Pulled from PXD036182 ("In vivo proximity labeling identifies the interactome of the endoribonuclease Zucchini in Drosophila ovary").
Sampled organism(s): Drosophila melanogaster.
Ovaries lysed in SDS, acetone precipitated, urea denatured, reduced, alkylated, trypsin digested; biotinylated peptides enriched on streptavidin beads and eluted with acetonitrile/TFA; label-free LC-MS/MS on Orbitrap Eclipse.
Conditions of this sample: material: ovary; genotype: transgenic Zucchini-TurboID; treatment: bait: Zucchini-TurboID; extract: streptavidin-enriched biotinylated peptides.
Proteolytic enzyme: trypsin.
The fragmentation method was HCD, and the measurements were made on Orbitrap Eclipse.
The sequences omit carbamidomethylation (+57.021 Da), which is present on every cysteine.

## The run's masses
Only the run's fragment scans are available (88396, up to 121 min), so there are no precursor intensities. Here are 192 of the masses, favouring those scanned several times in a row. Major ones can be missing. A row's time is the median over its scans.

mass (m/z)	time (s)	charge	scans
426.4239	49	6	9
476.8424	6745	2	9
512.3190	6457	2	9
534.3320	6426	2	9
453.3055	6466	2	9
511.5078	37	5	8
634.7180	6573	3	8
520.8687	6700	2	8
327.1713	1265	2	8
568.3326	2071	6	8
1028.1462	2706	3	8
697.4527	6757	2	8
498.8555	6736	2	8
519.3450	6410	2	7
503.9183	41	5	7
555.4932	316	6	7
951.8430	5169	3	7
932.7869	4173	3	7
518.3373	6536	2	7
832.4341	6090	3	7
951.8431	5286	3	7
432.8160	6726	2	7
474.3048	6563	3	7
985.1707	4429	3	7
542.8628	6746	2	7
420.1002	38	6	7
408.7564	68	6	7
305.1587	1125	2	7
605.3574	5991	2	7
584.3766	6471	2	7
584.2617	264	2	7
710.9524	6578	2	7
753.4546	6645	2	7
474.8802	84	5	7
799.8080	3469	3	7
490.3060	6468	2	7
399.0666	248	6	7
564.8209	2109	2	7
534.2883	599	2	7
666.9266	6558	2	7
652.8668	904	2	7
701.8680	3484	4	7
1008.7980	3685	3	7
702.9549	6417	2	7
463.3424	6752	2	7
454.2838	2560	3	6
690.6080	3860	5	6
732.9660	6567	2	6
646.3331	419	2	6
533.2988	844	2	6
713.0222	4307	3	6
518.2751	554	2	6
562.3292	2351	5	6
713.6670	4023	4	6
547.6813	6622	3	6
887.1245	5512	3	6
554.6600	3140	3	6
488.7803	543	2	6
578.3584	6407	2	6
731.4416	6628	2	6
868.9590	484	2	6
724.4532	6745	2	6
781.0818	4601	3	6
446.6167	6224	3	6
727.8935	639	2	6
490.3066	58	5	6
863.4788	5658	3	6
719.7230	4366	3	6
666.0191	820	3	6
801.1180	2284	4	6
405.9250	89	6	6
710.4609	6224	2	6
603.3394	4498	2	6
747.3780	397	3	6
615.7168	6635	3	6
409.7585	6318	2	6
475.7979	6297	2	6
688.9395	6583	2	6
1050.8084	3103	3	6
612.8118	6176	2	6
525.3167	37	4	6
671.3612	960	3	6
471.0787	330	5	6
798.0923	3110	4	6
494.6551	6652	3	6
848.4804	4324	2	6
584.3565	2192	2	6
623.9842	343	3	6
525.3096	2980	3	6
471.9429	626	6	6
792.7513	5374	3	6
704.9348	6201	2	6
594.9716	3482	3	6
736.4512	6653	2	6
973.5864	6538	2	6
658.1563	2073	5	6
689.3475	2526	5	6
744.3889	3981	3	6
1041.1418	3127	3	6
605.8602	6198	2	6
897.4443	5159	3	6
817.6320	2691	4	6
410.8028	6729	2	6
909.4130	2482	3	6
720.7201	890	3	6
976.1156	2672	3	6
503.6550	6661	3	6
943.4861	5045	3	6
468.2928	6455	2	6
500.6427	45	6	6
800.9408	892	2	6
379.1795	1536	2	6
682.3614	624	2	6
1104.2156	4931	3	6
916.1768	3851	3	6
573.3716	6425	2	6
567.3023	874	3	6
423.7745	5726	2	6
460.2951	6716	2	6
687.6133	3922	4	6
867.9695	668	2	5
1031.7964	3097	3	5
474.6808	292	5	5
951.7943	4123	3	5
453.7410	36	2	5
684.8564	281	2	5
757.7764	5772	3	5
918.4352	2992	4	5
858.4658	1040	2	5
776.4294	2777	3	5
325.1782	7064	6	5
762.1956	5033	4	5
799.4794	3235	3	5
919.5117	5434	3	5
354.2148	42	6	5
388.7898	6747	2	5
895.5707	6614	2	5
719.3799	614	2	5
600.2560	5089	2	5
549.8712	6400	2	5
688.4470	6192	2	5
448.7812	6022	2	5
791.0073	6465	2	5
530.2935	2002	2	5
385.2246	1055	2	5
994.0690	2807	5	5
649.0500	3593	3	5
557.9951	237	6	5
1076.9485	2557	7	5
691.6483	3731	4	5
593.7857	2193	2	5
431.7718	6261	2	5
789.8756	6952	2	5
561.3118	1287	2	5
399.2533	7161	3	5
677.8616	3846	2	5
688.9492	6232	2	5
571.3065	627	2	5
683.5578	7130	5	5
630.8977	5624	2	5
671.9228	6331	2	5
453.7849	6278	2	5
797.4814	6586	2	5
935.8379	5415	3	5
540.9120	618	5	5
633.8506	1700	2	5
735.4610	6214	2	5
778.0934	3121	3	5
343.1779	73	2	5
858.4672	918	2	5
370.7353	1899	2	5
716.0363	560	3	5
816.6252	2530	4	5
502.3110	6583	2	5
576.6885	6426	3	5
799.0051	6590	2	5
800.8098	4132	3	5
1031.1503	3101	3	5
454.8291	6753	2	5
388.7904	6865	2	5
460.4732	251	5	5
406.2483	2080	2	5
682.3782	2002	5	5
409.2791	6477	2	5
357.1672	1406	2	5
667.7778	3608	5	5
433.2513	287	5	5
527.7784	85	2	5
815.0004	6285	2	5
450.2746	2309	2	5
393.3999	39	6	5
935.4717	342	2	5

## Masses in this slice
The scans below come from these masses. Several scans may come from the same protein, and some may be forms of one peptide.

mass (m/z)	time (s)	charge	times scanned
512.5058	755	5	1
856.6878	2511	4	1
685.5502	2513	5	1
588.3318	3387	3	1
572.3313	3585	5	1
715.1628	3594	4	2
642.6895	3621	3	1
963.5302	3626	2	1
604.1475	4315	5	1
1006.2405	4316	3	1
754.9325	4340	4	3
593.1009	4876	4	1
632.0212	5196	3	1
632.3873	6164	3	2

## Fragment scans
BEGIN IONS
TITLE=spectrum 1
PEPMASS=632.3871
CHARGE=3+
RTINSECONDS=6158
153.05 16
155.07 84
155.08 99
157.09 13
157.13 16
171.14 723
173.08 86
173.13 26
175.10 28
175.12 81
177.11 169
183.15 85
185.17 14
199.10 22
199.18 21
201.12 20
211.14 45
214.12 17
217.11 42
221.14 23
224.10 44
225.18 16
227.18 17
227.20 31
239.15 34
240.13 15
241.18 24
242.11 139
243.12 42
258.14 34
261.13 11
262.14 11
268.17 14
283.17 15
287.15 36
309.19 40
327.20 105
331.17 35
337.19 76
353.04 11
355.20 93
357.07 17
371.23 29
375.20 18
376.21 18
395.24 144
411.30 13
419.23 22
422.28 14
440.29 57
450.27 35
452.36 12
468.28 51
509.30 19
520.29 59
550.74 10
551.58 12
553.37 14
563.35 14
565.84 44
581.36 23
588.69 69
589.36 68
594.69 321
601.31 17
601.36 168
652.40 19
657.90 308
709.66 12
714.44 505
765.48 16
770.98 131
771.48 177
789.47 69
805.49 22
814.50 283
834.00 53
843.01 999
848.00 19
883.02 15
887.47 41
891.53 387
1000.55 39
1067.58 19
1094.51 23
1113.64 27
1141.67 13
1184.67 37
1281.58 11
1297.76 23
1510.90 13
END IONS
Putative peptide: LPGSILLALLDRLPTFR
Reliability: 99%
Protein: LP13185p (CG15197, Q9VZ05)
Fragment assignments: 155.08: int PG; 173.13: int SI-CO; 175.12: y1; 183.15: a2; 199.18: int IL-CO; 201.12: int SI; 211.14: b2; 224.10: int PGS-H2O; 227.18: int IL; 240.13: int GSI-H2O; 242.11: int PGS; 258.14: int GSI; 268.17: b3; 327.20: a4; 337.19: b4-H2O; 355.20: b4; 371.23: int GSIL; 395.24: y6++; 411.30: int ILLA; 440.29: a5; 450.27: b5-H2O; 468.28: b5; 509.30: y8++; 520.29: y4; 553.37: a6; 563.35: b6-H2O; 565.84: y9++; 581.36: b6; 594.69: y16+++; 601.36: y10++; 657.90: y11++; 714.44: y12++; 765.48: b8; 770.98: y13++; 771.48: y13++ 13C; 789.47: y6; 805.49: y14-H2O++; 814.50: y14++; 834.00: y15-H2O++; 843.01: y15++; 883.02: y16-NH3++; 887.47: y7-NH3; 891.53: y16++; 1000.55: y8-NH3; 1113.64: y9-NH3; 1184.67: y10-NH3; 1297.76: y11-NH3

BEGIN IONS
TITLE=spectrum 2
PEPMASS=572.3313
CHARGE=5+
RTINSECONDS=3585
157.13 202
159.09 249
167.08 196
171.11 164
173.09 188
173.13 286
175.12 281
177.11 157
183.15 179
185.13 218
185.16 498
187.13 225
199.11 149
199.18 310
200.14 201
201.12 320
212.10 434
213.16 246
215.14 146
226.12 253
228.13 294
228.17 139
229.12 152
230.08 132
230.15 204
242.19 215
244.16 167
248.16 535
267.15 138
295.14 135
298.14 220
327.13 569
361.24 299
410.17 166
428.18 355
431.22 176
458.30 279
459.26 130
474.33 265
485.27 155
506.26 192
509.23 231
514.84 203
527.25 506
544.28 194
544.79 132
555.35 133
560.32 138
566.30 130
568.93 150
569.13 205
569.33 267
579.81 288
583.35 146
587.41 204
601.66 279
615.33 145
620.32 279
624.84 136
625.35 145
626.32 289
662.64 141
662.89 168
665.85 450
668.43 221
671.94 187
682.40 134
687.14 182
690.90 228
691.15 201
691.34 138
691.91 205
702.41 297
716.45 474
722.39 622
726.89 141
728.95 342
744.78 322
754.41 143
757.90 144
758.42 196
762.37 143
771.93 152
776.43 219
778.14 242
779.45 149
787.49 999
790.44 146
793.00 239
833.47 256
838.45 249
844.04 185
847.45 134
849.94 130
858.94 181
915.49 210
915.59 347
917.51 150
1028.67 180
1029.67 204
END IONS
Putative peptide: PNDTVVKVQEYKDSLILKAELLITK
Reliability: 99%
Protein: LD45860p (REG, Q9V3P3)
Fragment assignments: 212.10: b2; 230.15: y2-H2O; 248.16: y2; 327.13: b3; 361.24: y3; 410.17: b4-H2O; 428.18: b4; 458.30: y8++; 474.33: y4; 485.27: int KVQE; 506.26: b13+++; 509.23: b5-H2O; 514.84: y9++; 527.25: b5; 568.93: p-NH3^5; 569.13: p-NH3^5 13C; 569.33: p-NH3^5 13C2; 583.35: y15+++; 587.41: y5; 626.32: b6; 716.45: y6; 728.95: y13++; 744.78: y19+++; 754.41: b7; 787.49: y7; 793.00: y14++; 849.94: b15-H2O++; 858.94: b15++; 915.49: b16++; 915.59: y8; 1028.67: y9; 1029.67: y9 13C

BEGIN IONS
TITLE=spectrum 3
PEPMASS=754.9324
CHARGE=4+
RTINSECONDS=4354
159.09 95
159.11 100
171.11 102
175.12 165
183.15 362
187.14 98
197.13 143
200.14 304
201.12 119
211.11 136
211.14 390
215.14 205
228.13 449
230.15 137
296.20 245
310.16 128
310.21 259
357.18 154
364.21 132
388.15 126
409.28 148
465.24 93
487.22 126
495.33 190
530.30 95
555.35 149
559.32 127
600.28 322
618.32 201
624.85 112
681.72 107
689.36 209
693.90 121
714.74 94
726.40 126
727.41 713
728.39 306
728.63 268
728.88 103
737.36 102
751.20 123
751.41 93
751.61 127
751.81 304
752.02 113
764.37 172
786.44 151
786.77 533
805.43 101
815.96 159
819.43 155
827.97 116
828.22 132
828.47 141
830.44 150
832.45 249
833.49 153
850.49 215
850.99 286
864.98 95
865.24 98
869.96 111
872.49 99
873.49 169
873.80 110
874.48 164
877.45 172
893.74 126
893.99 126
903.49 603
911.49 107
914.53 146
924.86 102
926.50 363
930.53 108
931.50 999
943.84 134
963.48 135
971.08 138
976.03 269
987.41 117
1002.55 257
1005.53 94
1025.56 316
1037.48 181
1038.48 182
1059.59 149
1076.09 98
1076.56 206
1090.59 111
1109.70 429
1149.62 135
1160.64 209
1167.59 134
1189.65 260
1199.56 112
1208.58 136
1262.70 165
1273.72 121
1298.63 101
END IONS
Putative peptide: VQEYKDSLILKAELLITKGFPENIVR
Reliability: 99%
Protein: LD45860p (REG, Q9V3P3)
Fragment assignments: 175.12: y1; 200.14: a2; 211.11: b2-NH3; 228.13: b2; 357.18: b3; 364.21: y6++; 530.30: y9++; 693.90: y12++; 727.41: y6; 815.96: b14++; 850.49: y15++; 850.99: y15++ 13C; 872.49: b15++; 874.48: y7; 914.53: y16++; 930.53: y24+++; 931.50: y8; 963.48: b8; 971.08: y17++; 1059.59: y9; 1076.56: b9; 1160.64: y10; 1189.65: b10; 1273.72: y11
Probable co-eluting peptide: LTVVLEVGSHNLVATLENLSR, charge 3, m/z 755.42; its peaks: 215.14: b2; 618.32: y5; 832.45: y7; 903.49: y8; 1002.55: y9; 1149.62: b11; 1262.70: b12

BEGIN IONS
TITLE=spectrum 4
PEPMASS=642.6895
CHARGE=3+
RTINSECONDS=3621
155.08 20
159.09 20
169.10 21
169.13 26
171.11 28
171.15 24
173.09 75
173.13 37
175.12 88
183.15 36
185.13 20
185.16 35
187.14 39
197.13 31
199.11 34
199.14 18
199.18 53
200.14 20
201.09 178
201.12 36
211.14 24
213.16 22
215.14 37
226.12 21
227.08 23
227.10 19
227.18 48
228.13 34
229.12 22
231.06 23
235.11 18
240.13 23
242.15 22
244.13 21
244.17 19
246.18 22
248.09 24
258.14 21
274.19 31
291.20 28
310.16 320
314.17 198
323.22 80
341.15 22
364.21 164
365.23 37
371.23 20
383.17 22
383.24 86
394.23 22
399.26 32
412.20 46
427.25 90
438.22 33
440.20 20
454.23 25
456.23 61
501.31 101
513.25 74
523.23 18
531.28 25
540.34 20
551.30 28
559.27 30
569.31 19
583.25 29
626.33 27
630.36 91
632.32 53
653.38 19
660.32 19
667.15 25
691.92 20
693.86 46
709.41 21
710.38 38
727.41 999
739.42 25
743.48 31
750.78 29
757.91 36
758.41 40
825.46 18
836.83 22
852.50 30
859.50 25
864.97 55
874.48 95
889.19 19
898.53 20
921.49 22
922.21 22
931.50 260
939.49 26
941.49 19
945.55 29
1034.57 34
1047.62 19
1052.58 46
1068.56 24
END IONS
Compared with scan 3, this peptide measures about 1090.65 Da lighter. Recurring here: that scan's y1, y6, y6++, y7 and y8.
Putative peptide: AELLITK(+226.08)GFPENIVR
Reliability: 90%
Protein: LD45860p (REG, Q9V3P3)
Fragment assignments: 173.09: a2; 175.12: y1; 185.16: int IV-CO; 187.14: int IT-CO; 197.13: int IT-H2O; 199.11: int PE-CO; 199.18: int LL-CO; 200.14: int NI-CO; 201.09: b2; 213.16: int IV; 215.14: int IT; 227.10: int PE; 227.18: int LL; 228.13: int NI; 274.19: y2; 314.17: b3; 341.15: int PEN; 364.21: y6++; 399.26: a4; 412.20: int K(+226.08)G; 427.25: b4; 438.22: int TK(+226.08)-H2O; 454.23: int PENI; 456.23: int TK(+226.08); 501.31: y4; 513.25: int TK(+226.08)G; 540.34: b5; 551.30: int ITK(+226.08)-H2O; 559.27: int K(+226.08)GF; 569.31: int ITK(+226.08); 626.33: int ITK(+226.08)G; 630.36: y5; 660.32: int TK(+226.08)GF; 693.86: y10++; 710.38: y6-NH3; 727.41: y6; 874.48: y7; 931.50: y8; 1034.57: b8-H2O; 1052.58: b8

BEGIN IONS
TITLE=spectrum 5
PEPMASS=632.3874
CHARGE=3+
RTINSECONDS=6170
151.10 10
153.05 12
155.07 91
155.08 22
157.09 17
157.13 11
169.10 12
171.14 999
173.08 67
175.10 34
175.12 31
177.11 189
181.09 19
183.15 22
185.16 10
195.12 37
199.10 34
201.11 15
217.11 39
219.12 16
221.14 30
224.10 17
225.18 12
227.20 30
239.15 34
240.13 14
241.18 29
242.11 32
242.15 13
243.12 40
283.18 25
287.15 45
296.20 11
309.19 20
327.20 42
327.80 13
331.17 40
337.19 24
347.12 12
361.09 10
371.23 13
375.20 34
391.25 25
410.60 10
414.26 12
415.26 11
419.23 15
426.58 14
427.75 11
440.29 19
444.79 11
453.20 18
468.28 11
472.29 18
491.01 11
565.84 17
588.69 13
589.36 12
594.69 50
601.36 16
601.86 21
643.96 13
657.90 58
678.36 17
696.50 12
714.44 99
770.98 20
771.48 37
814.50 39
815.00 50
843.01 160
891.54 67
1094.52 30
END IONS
Same precursor as scan 1 and at about the same time. Shared peaks include that scan's y10++, y11++, y12++, y13++, y14++, y15++, y16++ and y16+++.
Putative peptide: LPGSILLALLDRLPTFR
Reliability: 99%
Protein: LP13185p (CG15197, Q9VZ05)
Fragment assignments: 175.12: y1; 183.15: a2; 337.19: b4-H2O; 440.29: a5; 468.28: b5; 565.84: y9++; 594.69: y16+++; 601.36: y10++; 601.86: y10++ 13C; 657.90: y11++; 714.44: y12++; 770.98: y13++; 771.48: y13++ 13C; 814.50: y14++; 815.00: y14++ 13C; 843.01: y15++; 891.54: y16++

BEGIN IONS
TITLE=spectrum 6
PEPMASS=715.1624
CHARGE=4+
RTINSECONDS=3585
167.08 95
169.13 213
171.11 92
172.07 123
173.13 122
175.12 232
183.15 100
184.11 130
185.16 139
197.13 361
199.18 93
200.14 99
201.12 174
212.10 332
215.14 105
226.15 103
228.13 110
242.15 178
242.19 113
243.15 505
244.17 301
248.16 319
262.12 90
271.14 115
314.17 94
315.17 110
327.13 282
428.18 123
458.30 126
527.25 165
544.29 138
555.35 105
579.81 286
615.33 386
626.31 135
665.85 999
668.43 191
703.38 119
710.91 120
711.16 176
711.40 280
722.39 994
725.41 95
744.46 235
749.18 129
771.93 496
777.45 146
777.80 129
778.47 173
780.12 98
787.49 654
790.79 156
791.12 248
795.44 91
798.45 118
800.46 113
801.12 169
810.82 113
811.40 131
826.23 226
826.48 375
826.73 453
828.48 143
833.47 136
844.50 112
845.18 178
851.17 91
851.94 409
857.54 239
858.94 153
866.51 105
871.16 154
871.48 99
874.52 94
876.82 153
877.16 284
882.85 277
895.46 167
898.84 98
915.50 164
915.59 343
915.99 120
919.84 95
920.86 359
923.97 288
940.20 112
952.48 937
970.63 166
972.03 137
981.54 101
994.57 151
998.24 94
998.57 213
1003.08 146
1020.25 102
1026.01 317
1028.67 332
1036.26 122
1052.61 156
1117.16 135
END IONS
The same neutral mass as scan 2, in a different charge state and at about the same time. The peaks in common include scan 2's b5, b6, b15++, y2, y7, y8, y8++ and y9.
Putative peptide: PNDTVVKVQEYKDSLILKAELLITK
Reliability: 99%
Protein: LD45860p (REG, Q9V3P3)
Fragment assignments: 184.11: a2; 212.10: b2; 248.16: y2; 314.17: int AEL; 327.13: b3; 428.18: b4; 458.30: y8++; 527.25: b5; 626.31: b6; 710.91: p-NH3++++; 711.16: p-NH3++++ 13C; 711.40: p-NH3++++ 13C2; 777.80: y20+++; 787.49: y7; 795.44: b21+++; 810.82: y21+++; 844.50: y22+++; 858.94: b15++; 874.52: y15++; 882.85: y23+++; 915.59: y8; 920.86: y24+++; 972.03: b17++; 981.54: b9; 994.57: y17-NH3++; 1003.08: y17++; 1028.67: y9; 1052.61: y18++

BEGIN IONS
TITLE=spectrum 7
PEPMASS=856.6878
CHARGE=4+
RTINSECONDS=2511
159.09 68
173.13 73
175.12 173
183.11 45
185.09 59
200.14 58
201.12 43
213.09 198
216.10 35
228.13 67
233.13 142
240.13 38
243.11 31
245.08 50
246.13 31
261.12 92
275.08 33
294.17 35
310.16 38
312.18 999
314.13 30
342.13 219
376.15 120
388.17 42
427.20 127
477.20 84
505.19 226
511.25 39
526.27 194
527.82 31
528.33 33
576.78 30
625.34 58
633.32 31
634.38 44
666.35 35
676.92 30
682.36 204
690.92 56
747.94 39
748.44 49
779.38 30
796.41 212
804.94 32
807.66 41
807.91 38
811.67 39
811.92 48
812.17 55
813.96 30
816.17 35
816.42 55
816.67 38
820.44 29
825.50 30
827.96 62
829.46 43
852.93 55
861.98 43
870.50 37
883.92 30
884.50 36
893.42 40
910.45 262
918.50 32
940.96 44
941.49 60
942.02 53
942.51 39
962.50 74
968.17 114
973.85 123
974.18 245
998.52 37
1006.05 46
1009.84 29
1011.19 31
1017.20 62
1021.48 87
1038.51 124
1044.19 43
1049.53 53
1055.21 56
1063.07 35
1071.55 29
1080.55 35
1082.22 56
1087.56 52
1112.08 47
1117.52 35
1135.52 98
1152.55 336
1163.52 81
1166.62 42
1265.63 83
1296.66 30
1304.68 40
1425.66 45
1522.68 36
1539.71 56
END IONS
Putative peptide: YPDEPPTLRFITKVNINCINQNNGVVDHR
Reliability: 99%
Protein: GEO06356p1 (Uev1A, Q9VRL1)
Fragment assignments: 175.12: y1; 185.09: int PD-CO; 200.14: int NI-CO; 213.09: int PD; 228.13: int NI; 233.13: a2; 243.11: int NQ; 245.08: int DE; 261.12: b2; 275.08: int NC; 294.17: y2-H2O; 312.18: y2; 342.13: int PDE; 376.15: b3; 388.17: int INC; 427.20: y3; 477.20: a4; 505.19: b4; 511.25: y9-NH3++; 526.27: y4; 576.78: y10++; 625.34: y5; 633.32: y11++; 682.36: y6; 779.38: y7-NH3; 796.41: y7; 820.44: b14-H2O++; 829.46: b14++; 883.92: y15++; 893.42: y8-NH3; 910.45: y8; 941.49: y24+++; 973.85: y25+++; 974.18: y25+++ 13C; 1021.48: y9-NH3; 1038.51: y9; 1055.21: y27+++; 1087.56: y28+++; 1135.52: y10-NH3; 1152.55: y10; 1265.63: y11; 1425.66: y12; 1522.68: y13-NH3; 1539.71: y13

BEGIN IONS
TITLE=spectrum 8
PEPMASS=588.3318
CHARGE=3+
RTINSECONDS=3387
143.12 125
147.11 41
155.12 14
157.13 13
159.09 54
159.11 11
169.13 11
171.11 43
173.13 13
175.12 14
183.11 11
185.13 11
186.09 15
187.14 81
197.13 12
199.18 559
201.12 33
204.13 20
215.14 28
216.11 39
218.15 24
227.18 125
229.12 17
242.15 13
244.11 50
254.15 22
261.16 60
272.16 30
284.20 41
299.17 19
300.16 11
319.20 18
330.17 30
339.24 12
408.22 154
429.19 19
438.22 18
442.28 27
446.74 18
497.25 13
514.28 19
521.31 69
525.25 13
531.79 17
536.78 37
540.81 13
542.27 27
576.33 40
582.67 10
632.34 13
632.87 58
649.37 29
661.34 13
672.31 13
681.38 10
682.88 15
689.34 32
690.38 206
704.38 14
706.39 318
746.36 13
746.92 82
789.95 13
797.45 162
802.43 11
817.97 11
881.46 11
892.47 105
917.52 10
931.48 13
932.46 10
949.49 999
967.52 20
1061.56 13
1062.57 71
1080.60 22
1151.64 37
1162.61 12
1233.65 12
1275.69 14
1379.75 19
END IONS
Putative peptide: QVNDILRKYGKETAK
Reliability: 90%
Protein: GILT-like protein 2 (GILT2, Q9VCK1)
Fragment assignments: 147.11: y1; 201.12: y2-NH3; 216.11: y4-NH3++; 218.15: y2; 319.20: y3; 540.81: y9++; 576.33: y5; 582.67: p-NH3+++; 649.37: b11-H2O++; 817.97: y14++; 1080.60: y9

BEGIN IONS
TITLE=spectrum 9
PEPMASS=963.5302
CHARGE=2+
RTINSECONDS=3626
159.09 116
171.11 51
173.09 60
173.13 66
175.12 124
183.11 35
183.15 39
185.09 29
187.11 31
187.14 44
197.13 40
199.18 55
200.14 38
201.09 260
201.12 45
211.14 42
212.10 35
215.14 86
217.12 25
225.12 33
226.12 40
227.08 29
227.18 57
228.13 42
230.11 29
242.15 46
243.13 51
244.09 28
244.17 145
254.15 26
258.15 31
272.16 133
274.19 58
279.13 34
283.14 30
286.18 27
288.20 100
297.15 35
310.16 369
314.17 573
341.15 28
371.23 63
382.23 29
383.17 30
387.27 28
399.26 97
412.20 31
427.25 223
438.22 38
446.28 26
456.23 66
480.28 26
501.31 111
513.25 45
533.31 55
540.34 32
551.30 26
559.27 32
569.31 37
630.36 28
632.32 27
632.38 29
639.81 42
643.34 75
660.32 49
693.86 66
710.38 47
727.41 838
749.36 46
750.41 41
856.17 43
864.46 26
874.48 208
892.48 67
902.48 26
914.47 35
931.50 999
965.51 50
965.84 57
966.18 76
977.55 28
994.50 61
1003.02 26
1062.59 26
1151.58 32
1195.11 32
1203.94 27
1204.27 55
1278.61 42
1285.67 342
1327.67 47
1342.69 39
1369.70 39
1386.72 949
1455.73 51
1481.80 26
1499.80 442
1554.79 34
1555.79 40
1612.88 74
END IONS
Same neutral mass as scan 4, at another charge and at about the same time. The peaks in common include scan 4's y1, y2, y4, y5, y6, y7, y8 and y10++.
Putative peptide: AELLITK(+226.08)GFPENIVR
Reliability: 90%
Protein: LD45860p (REG, Q9V3P3)
Fragment assignments: 173.09: a2; 175.12: y1; 187.14: int IT-CO; 197.13: int IT-H2O; 199.18: int LL-CO; 200.14: int NI-CO; 201.09: b2; 215.14: int IT; 225.12: int EL-H2O; 227.18: int LL; 228.13: int NI; 243.13: int EL; 244.09: int EN; 274.19: y2; 286.18: a3; 314.17: b3; 341.15: int PEN; 387.27: y3; 399.26: a4; 412.20: int K(+226.08)G; 427.25: b4; 438.22: int TK(+226.08)-H2O; 456.23: int TK(+226.08); 501.31: y4; 513.25: int TK(+226.08)G; 540.34: b5; 551.30: int ITK(+226.08)-H2O; 559.27: int K(+226.08)GF; 569.31: int ITK(+226.08); 630.36: y5; 643.34: y9++; 660.32: int TK(+226.08)GF; 693.86: y10++; 710.38: y6-NH3; 727.41: y6; 750.41: y11++; 874.48: y7; 914.47: y8-NH3; 931.50: y8; 977.55: b7-H2O; 1285.67: y9; 1369.70: y10-NH3; 1386.72: y10; 1481.80: y11-H2O; 1499.80: y11; 1612.88: y12

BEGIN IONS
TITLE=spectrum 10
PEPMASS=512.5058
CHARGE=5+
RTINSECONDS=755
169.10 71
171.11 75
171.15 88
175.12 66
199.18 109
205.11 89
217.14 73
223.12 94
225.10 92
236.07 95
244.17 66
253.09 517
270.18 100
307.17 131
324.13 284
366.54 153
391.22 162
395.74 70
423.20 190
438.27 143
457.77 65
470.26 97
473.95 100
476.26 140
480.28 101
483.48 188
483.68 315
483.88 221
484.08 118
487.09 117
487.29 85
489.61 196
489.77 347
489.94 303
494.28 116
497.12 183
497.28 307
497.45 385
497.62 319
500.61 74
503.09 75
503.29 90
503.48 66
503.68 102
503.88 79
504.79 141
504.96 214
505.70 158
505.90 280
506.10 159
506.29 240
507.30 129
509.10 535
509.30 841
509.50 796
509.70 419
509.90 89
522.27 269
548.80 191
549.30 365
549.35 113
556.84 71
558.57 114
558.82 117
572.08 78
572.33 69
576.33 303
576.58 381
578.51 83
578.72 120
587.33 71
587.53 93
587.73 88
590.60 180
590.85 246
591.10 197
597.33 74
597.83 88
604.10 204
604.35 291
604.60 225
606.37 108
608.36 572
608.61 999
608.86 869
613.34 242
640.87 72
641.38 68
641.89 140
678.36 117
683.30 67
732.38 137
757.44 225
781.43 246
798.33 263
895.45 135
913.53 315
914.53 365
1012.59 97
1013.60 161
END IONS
Putative peptide: none found
A peptide near this m/z would explain some peaks: DHAVVVGVYRPPPK, charge 3, m/z 511.96; its peaks: 244.17: y2; 253.09: b2; 324.13: b3; 423.20: b4; 438.27: y4; 522.27: b5; 678.36: b7; 757.44: y6; 913.53: y8; 1012.59: y9

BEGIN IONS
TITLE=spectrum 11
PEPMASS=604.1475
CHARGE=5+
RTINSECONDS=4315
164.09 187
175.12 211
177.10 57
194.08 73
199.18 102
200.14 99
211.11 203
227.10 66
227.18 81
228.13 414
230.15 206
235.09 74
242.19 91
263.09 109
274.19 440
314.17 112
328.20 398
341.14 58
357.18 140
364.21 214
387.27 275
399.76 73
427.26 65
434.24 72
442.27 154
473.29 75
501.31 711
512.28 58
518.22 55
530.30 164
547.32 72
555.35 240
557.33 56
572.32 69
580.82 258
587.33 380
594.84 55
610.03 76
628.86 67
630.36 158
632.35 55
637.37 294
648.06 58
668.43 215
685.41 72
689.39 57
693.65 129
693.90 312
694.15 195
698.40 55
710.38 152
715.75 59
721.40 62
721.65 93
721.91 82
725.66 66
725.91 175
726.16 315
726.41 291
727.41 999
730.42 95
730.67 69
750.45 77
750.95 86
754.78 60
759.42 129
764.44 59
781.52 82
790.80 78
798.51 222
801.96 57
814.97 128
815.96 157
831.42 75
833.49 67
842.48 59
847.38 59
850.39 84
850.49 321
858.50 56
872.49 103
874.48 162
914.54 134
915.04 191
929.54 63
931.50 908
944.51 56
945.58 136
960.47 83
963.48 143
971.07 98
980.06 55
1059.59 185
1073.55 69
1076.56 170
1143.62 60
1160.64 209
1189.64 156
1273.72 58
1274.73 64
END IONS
Same neutral mass as scan 3, at another charge. Recurring here: scan 3's y9, y9++, y10, y11, y12++, y15++, y16++ and y17++.
Putative peptide: VQEYKDSLILKAELLITKGFPENIVR
Reliability: 99%
Protein: LD45860p (REG, Q9V3P3)
Fragment assignments: 175.12: y1; 199.18: int LI-CO; 200.14: a2; 211.11: b2-NH3; 227.10: int PE; 227.18: int LI; 228.13: b2; 230.15: int TK; 242.19: int LK; 274.19: y2; 314.17: int AEL; 341.14: int PEN; 357.18: b3; 364.21: y6++; 387.27: y3; 427.26: int AELL; 434.24: int TKGF; 442.27: int LKAE; 501.31: y4; 530.30: y9++; 580.82: y10++; 610.03: y16+++; 628.86: y11-NH3++; 630.36: y5; 637.37: y11++; 685.41: y18+++; 693.90: y12++; 710.38: y6-NH3; 727.41: y6; 750.45: y13++; 750.95: y13++ 13C; 759.42: b13++; 814.97: y14++; 815.96: b14++; 850.39: b7; 850.49: y15++; 872.49: b15++; 874.48: y7; 914.54: y16++; 915.04: y16++ 13C; 931.50: y8; 963.48: b8; 971.07: y17++; 1059.59: y9; 1076.56: b9; 1143.62: y10-NH3; 1160.64: y10; 1189.64: b10; 1273.72: y11; 1274.73: y11 13C

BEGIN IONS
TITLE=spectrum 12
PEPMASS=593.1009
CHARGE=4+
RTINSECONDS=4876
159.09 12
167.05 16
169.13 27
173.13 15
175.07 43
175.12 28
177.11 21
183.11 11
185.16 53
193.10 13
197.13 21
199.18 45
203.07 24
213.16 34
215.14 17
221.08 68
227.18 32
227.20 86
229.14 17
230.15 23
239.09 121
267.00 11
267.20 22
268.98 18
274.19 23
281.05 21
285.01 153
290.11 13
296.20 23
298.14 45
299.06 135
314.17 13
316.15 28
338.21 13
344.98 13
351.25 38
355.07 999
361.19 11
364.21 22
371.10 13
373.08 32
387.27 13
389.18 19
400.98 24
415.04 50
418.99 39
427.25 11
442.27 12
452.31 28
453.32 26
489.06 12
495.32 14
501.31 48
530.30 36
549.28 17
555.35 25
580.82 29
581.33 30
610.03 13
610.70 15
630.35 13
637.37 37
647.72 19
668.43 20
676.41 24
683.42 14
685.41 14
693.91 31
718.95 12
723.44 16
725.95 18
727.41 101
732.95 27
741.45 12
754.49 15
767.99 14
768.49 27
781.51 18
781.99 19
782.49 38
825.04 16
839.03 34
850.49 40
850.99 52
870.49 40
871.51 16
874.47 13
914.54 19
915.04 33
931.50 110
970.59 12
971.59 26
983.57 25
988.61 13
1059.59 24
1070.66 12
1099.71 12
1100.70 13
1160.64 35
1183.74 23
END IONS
Compared with scan 3, this peptide measures about 647.33 Da lighter. Recurring here: that scan's y7, y8, y9, y9++, y10, y12++, y15++ and y16++. Shifted by that mass: scan 3's b8 to 316.15 (b3 here).
Putative peptide: DSLILKAELLITKGFPENIVR
Reliability: 99%
Protein: LD45860p (REG, Q9V3P3)
Fragment assignments: 175.07: a2; 175.12: y1; 203.07: b2; 274.19: y2; 298.14: b3-H2O; 314.17: int AEL; 316.15: b3; 364.21: y6++; 387.27: y3; 427.25: int AELL; 442.27: int LKAE; 501.31: y4; 530.30: y9++; 580.82: y10++; 581.33: y10++ 13C; 610.03: y16+++; 630.35: y5; 637.37: y11++; 647.72: y17+++; 685.41: y18+++; 693.91: y12++; 723.44: b7-H2O; 727.41: y6; 741.45: b7; 850.49: y15++; 850.99: y15++ 13C; 870.49: b8; 874.47: y7; 914.54: y16++; 915.04: y16++ 13C; 931.50: y8; 983.57: b9; 1059.59: y9; 1160.64: y10

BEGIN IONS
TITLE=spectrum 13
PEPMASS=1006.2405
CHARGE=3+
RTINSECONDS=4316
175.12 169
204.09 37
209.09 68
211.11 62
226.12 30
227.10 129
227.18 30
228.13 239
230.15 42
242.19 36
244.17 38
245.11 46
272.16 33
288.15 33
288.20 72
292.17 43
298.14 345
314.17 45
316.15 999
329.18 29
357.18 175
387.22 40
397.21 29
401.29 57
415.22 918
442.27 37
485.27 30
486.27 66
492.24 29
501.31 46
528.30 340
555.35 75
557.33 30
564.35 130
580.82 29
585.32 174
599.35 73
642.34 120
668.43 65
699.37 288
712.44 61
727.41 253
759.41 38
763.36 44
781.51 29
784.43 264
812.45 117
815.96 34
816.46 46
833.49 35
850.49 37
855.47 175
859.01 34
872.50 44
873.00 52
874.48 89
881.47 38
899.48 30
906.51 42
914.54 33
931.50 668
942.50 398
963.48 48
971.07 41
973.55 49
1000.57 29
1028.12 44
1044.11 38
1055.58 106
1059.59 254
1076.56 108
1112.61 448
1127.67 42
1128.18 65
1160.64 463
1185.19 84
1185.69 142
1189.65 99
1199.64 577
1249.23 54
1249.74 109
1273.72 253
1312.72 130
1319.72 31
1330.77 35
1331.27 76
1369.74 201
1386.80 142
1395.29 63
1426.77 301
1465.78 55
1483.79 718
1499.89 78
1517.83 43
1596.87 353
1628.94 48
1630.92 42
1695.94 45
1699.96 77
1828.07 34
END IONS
The same neutral mass as scan 3, in a different charge state. Shared peaks include scan 3's y6, y7, y8, y9, y10, y11, y15++ and y16++.
Putative peptide: VQEYKDSLILKAELLITKGFPENIVR
Reliability: 99%
Protein: LD45860p (REG, Q9V3P3)
Fragment assignments: 175.12: y1; 211.11: b2-NH3; 228.13: b2; 298.14: int DSL-H2O; 314.17: int AEL; 316.15: int DSL; 329.18: a3; 357.18: b3; 442.27: int LKAE; 501.31: y4; 580.82: y10++; 727.41: y6; 759.41: b13++; 763.36: b6; 815.96: b14++; 816.46: b14++ 13C; 850.49: y15++; 872.50: b15++; 873.00: b15++ 13C; 874.48: y7; 914.54: y16++; 931.50: y8; 963.48: b8; 1000.57: p-NH3+++; 1059.59: y9; 1076.56: b9; 1127.67: y20++; 1128.18: y20++ 13C; 1160.64: y10; 1185.19: y21++; 1185.69: y21++ 13C; 1189.65: b10; 1249.23: y22++; 1249.74: y22++ 13C; 1273.72: y11; 1330.77: y23++; 1331.27: y23++ 13C; 1386.80: y12; 1395.29: y24++; 1499.89: y13; 1517.83: b13; 1628.94: y14; 1630.92: b14; 1699.96: y15; 1828.07: y16

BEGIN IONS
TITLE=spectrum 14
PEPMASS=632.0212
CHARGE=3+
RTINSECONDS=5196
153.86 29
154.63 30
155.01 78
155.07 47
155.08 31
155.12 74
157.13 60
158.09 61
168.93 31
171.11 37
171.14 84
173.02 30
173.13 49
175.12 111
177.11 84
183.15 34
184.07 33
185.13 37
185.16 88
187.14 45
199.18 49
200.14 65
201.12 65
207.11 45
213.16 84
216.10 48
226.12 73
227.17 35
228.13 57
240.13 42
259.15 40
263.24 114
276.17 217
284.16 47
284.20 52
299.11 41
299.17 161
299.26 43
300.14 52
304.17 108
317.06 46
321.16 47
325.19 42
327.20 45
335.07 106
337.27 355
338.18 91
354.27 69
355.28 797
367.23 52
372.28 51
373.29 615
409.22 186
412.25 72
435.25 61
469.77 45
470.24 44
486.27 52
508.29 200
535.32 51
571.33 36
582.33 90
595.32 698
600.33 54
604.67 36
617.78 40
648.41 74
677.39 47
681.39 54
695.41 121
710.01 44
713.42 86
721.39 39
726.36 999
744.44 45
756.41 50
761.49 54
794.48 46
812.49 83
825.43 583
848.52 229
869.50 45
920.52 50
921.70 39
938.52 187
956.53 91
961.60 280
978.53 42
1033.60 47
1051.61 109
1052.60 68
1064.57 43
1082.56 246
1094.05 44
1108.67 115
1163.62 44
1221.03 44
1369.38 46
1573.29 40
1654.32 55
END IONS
Putative peptide: IGQLSTIVGSLVMSVAYR
Reliability: 99%
Protein: Autophagy-related protein 13 homolog (Atg13, Q9VHR6)
Fragment assignments: 158.09: y1-NH3; 171.11: b2; 173.13: int LS-CO; 175.12: y1; 185.16: int IV-CO; 201.12: int LS; 213.16: int IV; 299.17: b3; 321.16: y2-NH3; 338.18: y2; 409.22: y3; 412.25: b4; 508.29: y4; 582.33: b6-H2O; 595.32: y5; 600.33: b6; 695.41: b7-H2O; 713.42: b7; 726.36: y6; 794.48: b8-H2O; 812.49: b8; 825.43: y7; 869.50: b9; 938.52: y8; 956.53: b10; 1051.61: b11-H2O; 1052.60: b11-NH3; 1082.56: y10; 1163.62: y11-H2O

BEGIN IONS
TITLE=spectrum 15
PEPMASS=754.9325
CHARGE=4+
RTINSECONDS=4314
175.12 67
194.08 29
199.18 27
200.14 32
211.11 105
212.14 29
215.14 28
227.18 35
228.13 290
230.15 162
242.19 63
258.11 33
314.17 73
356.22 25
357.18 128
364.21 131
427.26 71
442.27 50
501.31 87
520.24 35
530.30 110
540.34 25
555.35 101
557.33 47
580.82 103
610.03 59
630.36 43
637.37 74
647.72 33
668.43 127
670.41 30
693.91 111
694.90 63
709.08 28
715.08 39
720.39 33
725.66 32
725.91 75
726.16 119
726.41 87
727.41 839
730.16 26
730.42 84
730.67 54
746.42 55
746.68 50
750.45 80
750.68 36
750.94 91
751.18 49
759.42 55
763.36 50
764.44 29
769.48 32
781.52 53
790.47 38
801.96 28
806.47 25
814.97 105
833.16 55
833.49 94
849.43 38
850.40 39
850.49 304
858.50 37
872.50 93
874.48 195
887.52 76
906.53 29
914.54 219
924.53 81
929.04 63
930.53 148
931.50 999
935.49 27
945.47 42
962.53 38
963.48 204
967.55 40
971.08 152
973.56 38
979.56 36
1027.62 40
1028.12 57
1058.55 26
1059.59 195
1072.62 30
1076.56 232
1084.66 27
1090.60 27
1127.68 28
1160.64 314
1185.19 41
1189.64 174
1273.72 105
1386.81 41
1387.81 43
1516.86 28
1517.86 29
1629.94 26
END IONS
The same neutral mass as scan 11, in a different charge state and at about the same time. Recurring here: that scan's y11++, y12++, y13++, y14++, y15++, y16++, y16+++ and y17++.
Putative peptide: VQEYKDSLILKAELLITKGFPENIVR
Reliability: 99%
Protein: LD45860p (REG, Q9V3P3)
Fragment assignments: 175.12: y1; 199.18: int LI-CO; 200.14: a2; 211.11: b2-NH3; 212.14: int TK-H2O; 215.14: int IT; 227.18: int LI; 228.13: b2; 230.15: int TK; 242.19: int LK; 258.11: int QE; 314.17: int AEL; 356.22: int ELL; 357.18: b3; 364.21: y6++; 427.26: int AELL; 442.27: int LKAE; 501.31: y4; 520.24: b4; 530.30: y9++; 580.82: y10++; 610.03: y16+++; 630.36: y5; 637.37: y11++; 647.72: y17+++; 693.91: y12++; 694.90: b12++; 715.08: b19+++; 727.41: y6; 730.16: y25++++; 730.42: y25++++ 13C; 730.67: y25++++ 13C2; 750.45: y13++; 750.68: p-NH3++++; 750.94: y13++ 13C; 759.42: b13++; 763.36: b6; 790.47: y21+++; 814.97: y14++; 833.16: y22+++; 833.49: y22+++ 13C; 850.40: b7; 850.49: y15++; 872.50: b15++; 874.48: y7; 887.52: y23+++; 914.54: y16++; 929.04: b16++; 930.53: y24+++; 931.50: y8; 935.49: a8; 945.47: b8-H2O; 963.48: b8; 971.08: y17++; 979.56: b17++; 1027.62: y18++; 1028.12: y18++ 13C; 1058.55: b9-H2O; 1059.59: y9; 1076.56: b9; 1127.68: y20++; 1160.64: y10; 1185.19: y21++; 1189.64: b10; 1273.72: y11; 1386.81: y12; 1387.81: y12 13C

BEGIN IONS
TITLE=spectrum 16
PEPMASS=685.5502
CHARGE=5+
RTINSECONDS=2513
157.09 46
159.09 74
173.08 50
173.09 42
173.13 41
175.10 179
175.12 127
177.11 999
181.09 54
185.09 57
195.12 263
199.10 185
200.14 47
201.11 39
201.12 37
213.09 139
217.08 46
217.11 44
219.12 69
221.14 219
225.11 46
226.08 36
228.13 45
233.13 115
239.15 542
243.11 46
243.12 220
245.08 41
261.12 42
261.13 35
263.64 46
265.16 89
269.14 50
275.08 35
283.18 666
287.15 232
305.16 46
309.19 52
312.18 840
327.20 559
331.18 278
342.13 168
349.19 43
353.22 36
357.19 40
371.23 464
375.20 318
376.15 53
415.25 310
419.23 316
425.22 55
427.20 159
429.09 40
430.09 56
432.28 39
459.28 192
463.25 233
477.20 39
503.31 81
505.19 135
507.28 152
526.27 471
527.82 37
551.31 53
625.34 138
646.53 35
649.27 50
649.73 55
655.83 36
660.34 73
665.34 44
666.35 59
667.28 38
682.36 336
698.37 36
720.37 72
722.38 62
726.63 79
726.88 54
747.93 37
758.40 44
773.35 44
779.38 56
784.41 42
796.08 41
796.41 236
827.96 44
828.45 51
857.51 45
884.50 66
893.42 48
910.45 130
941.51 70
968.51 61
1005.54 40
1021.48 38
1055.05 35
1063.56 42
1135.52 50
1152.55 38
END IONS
Same neutral mass as scan 7, in a different charge state and at about the same time. Shared peaks include that scan's y2, y3, y4, y5, y6, y7, y8 and y10.
Putative peptide: YPDEPPTLRFITKVNINCINQNNGVVDHR
Reliability: 99%
Protein: GEO06356p1 (Uev1A, Q9VRL1)
Fragment assignments: 175.12: y1; 233.13: a2; 261.12: b2; 263.64: y4++; 312.18: y2; 327.20: int VNI; 342.13: int PDE; 376.15: b3; 427.20: y3; 477.20: a4; 505.19: b4; 526.27: y4; 625.34: y5; 665.34: b11++; 682.36: y6; 720.37: b18+++; 779.38: y7-NH3; 796.08: b20+++; 796.41: y7; 893.42: y8-NH3; 910.45: y8; 1021.48: y9-NH3; 1135.52: y10-NH3; 1152.55: y10

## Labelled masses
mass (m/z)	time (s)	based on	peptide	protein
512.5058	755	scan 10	unassigned	-
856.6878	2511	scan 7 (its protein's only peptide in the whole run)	YPDEPPTLRFITKVNINCINQNNGVVDHR	Uev1A (rests on one peptide)
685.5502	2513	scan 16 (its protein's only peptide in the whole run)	YPDEPPTLRFITKVNINCINQNNGVVDHR	Uev1A (rests on one peptide)
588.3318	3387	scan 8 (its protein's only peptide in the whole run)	QVNDILRKYGKETAK	GILT2 (rests on one peptide)
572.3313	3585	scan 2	PNDTVVKVQEYKDSLILKAELLITK	REG
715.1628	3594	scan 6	PNDTVVKVQEYKDSLILKAELLITK	REG
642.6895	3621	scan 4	AELLITK(+226.08)GFPENIVR	REG
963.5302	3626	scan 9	AELLITK(+226.08)GFPENIVR	REG
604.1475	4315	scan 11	VQEYKDSLILKAELLITKGFPENIVR	REG
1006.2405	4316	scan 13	VQEYKDSLILKAELLITKGFPENIVR	REG
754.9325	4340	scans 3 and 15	VQEYKDSLILKAELLITKGFPENIVR	REG
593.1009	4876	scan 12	DSLILKAELLITKGFPENIVR	REG
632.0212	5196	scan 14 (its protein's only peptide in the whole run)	IGQLSTIVGSLVMSVAYR	Atg13 (rests on one peptide)
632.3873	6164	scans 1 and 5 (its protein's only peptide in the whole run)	LPGSILLALLDRLPTFR	LP13185p (Q9VZ05) (rests on one peptide)

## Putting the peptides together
- Scans 2, 3, 4, 6, 9, 11, 12, 13 and 15: 4 peptides of LD45860p (REG, Q9V3P3). These scans cover residues 2-34 of its 245 residues.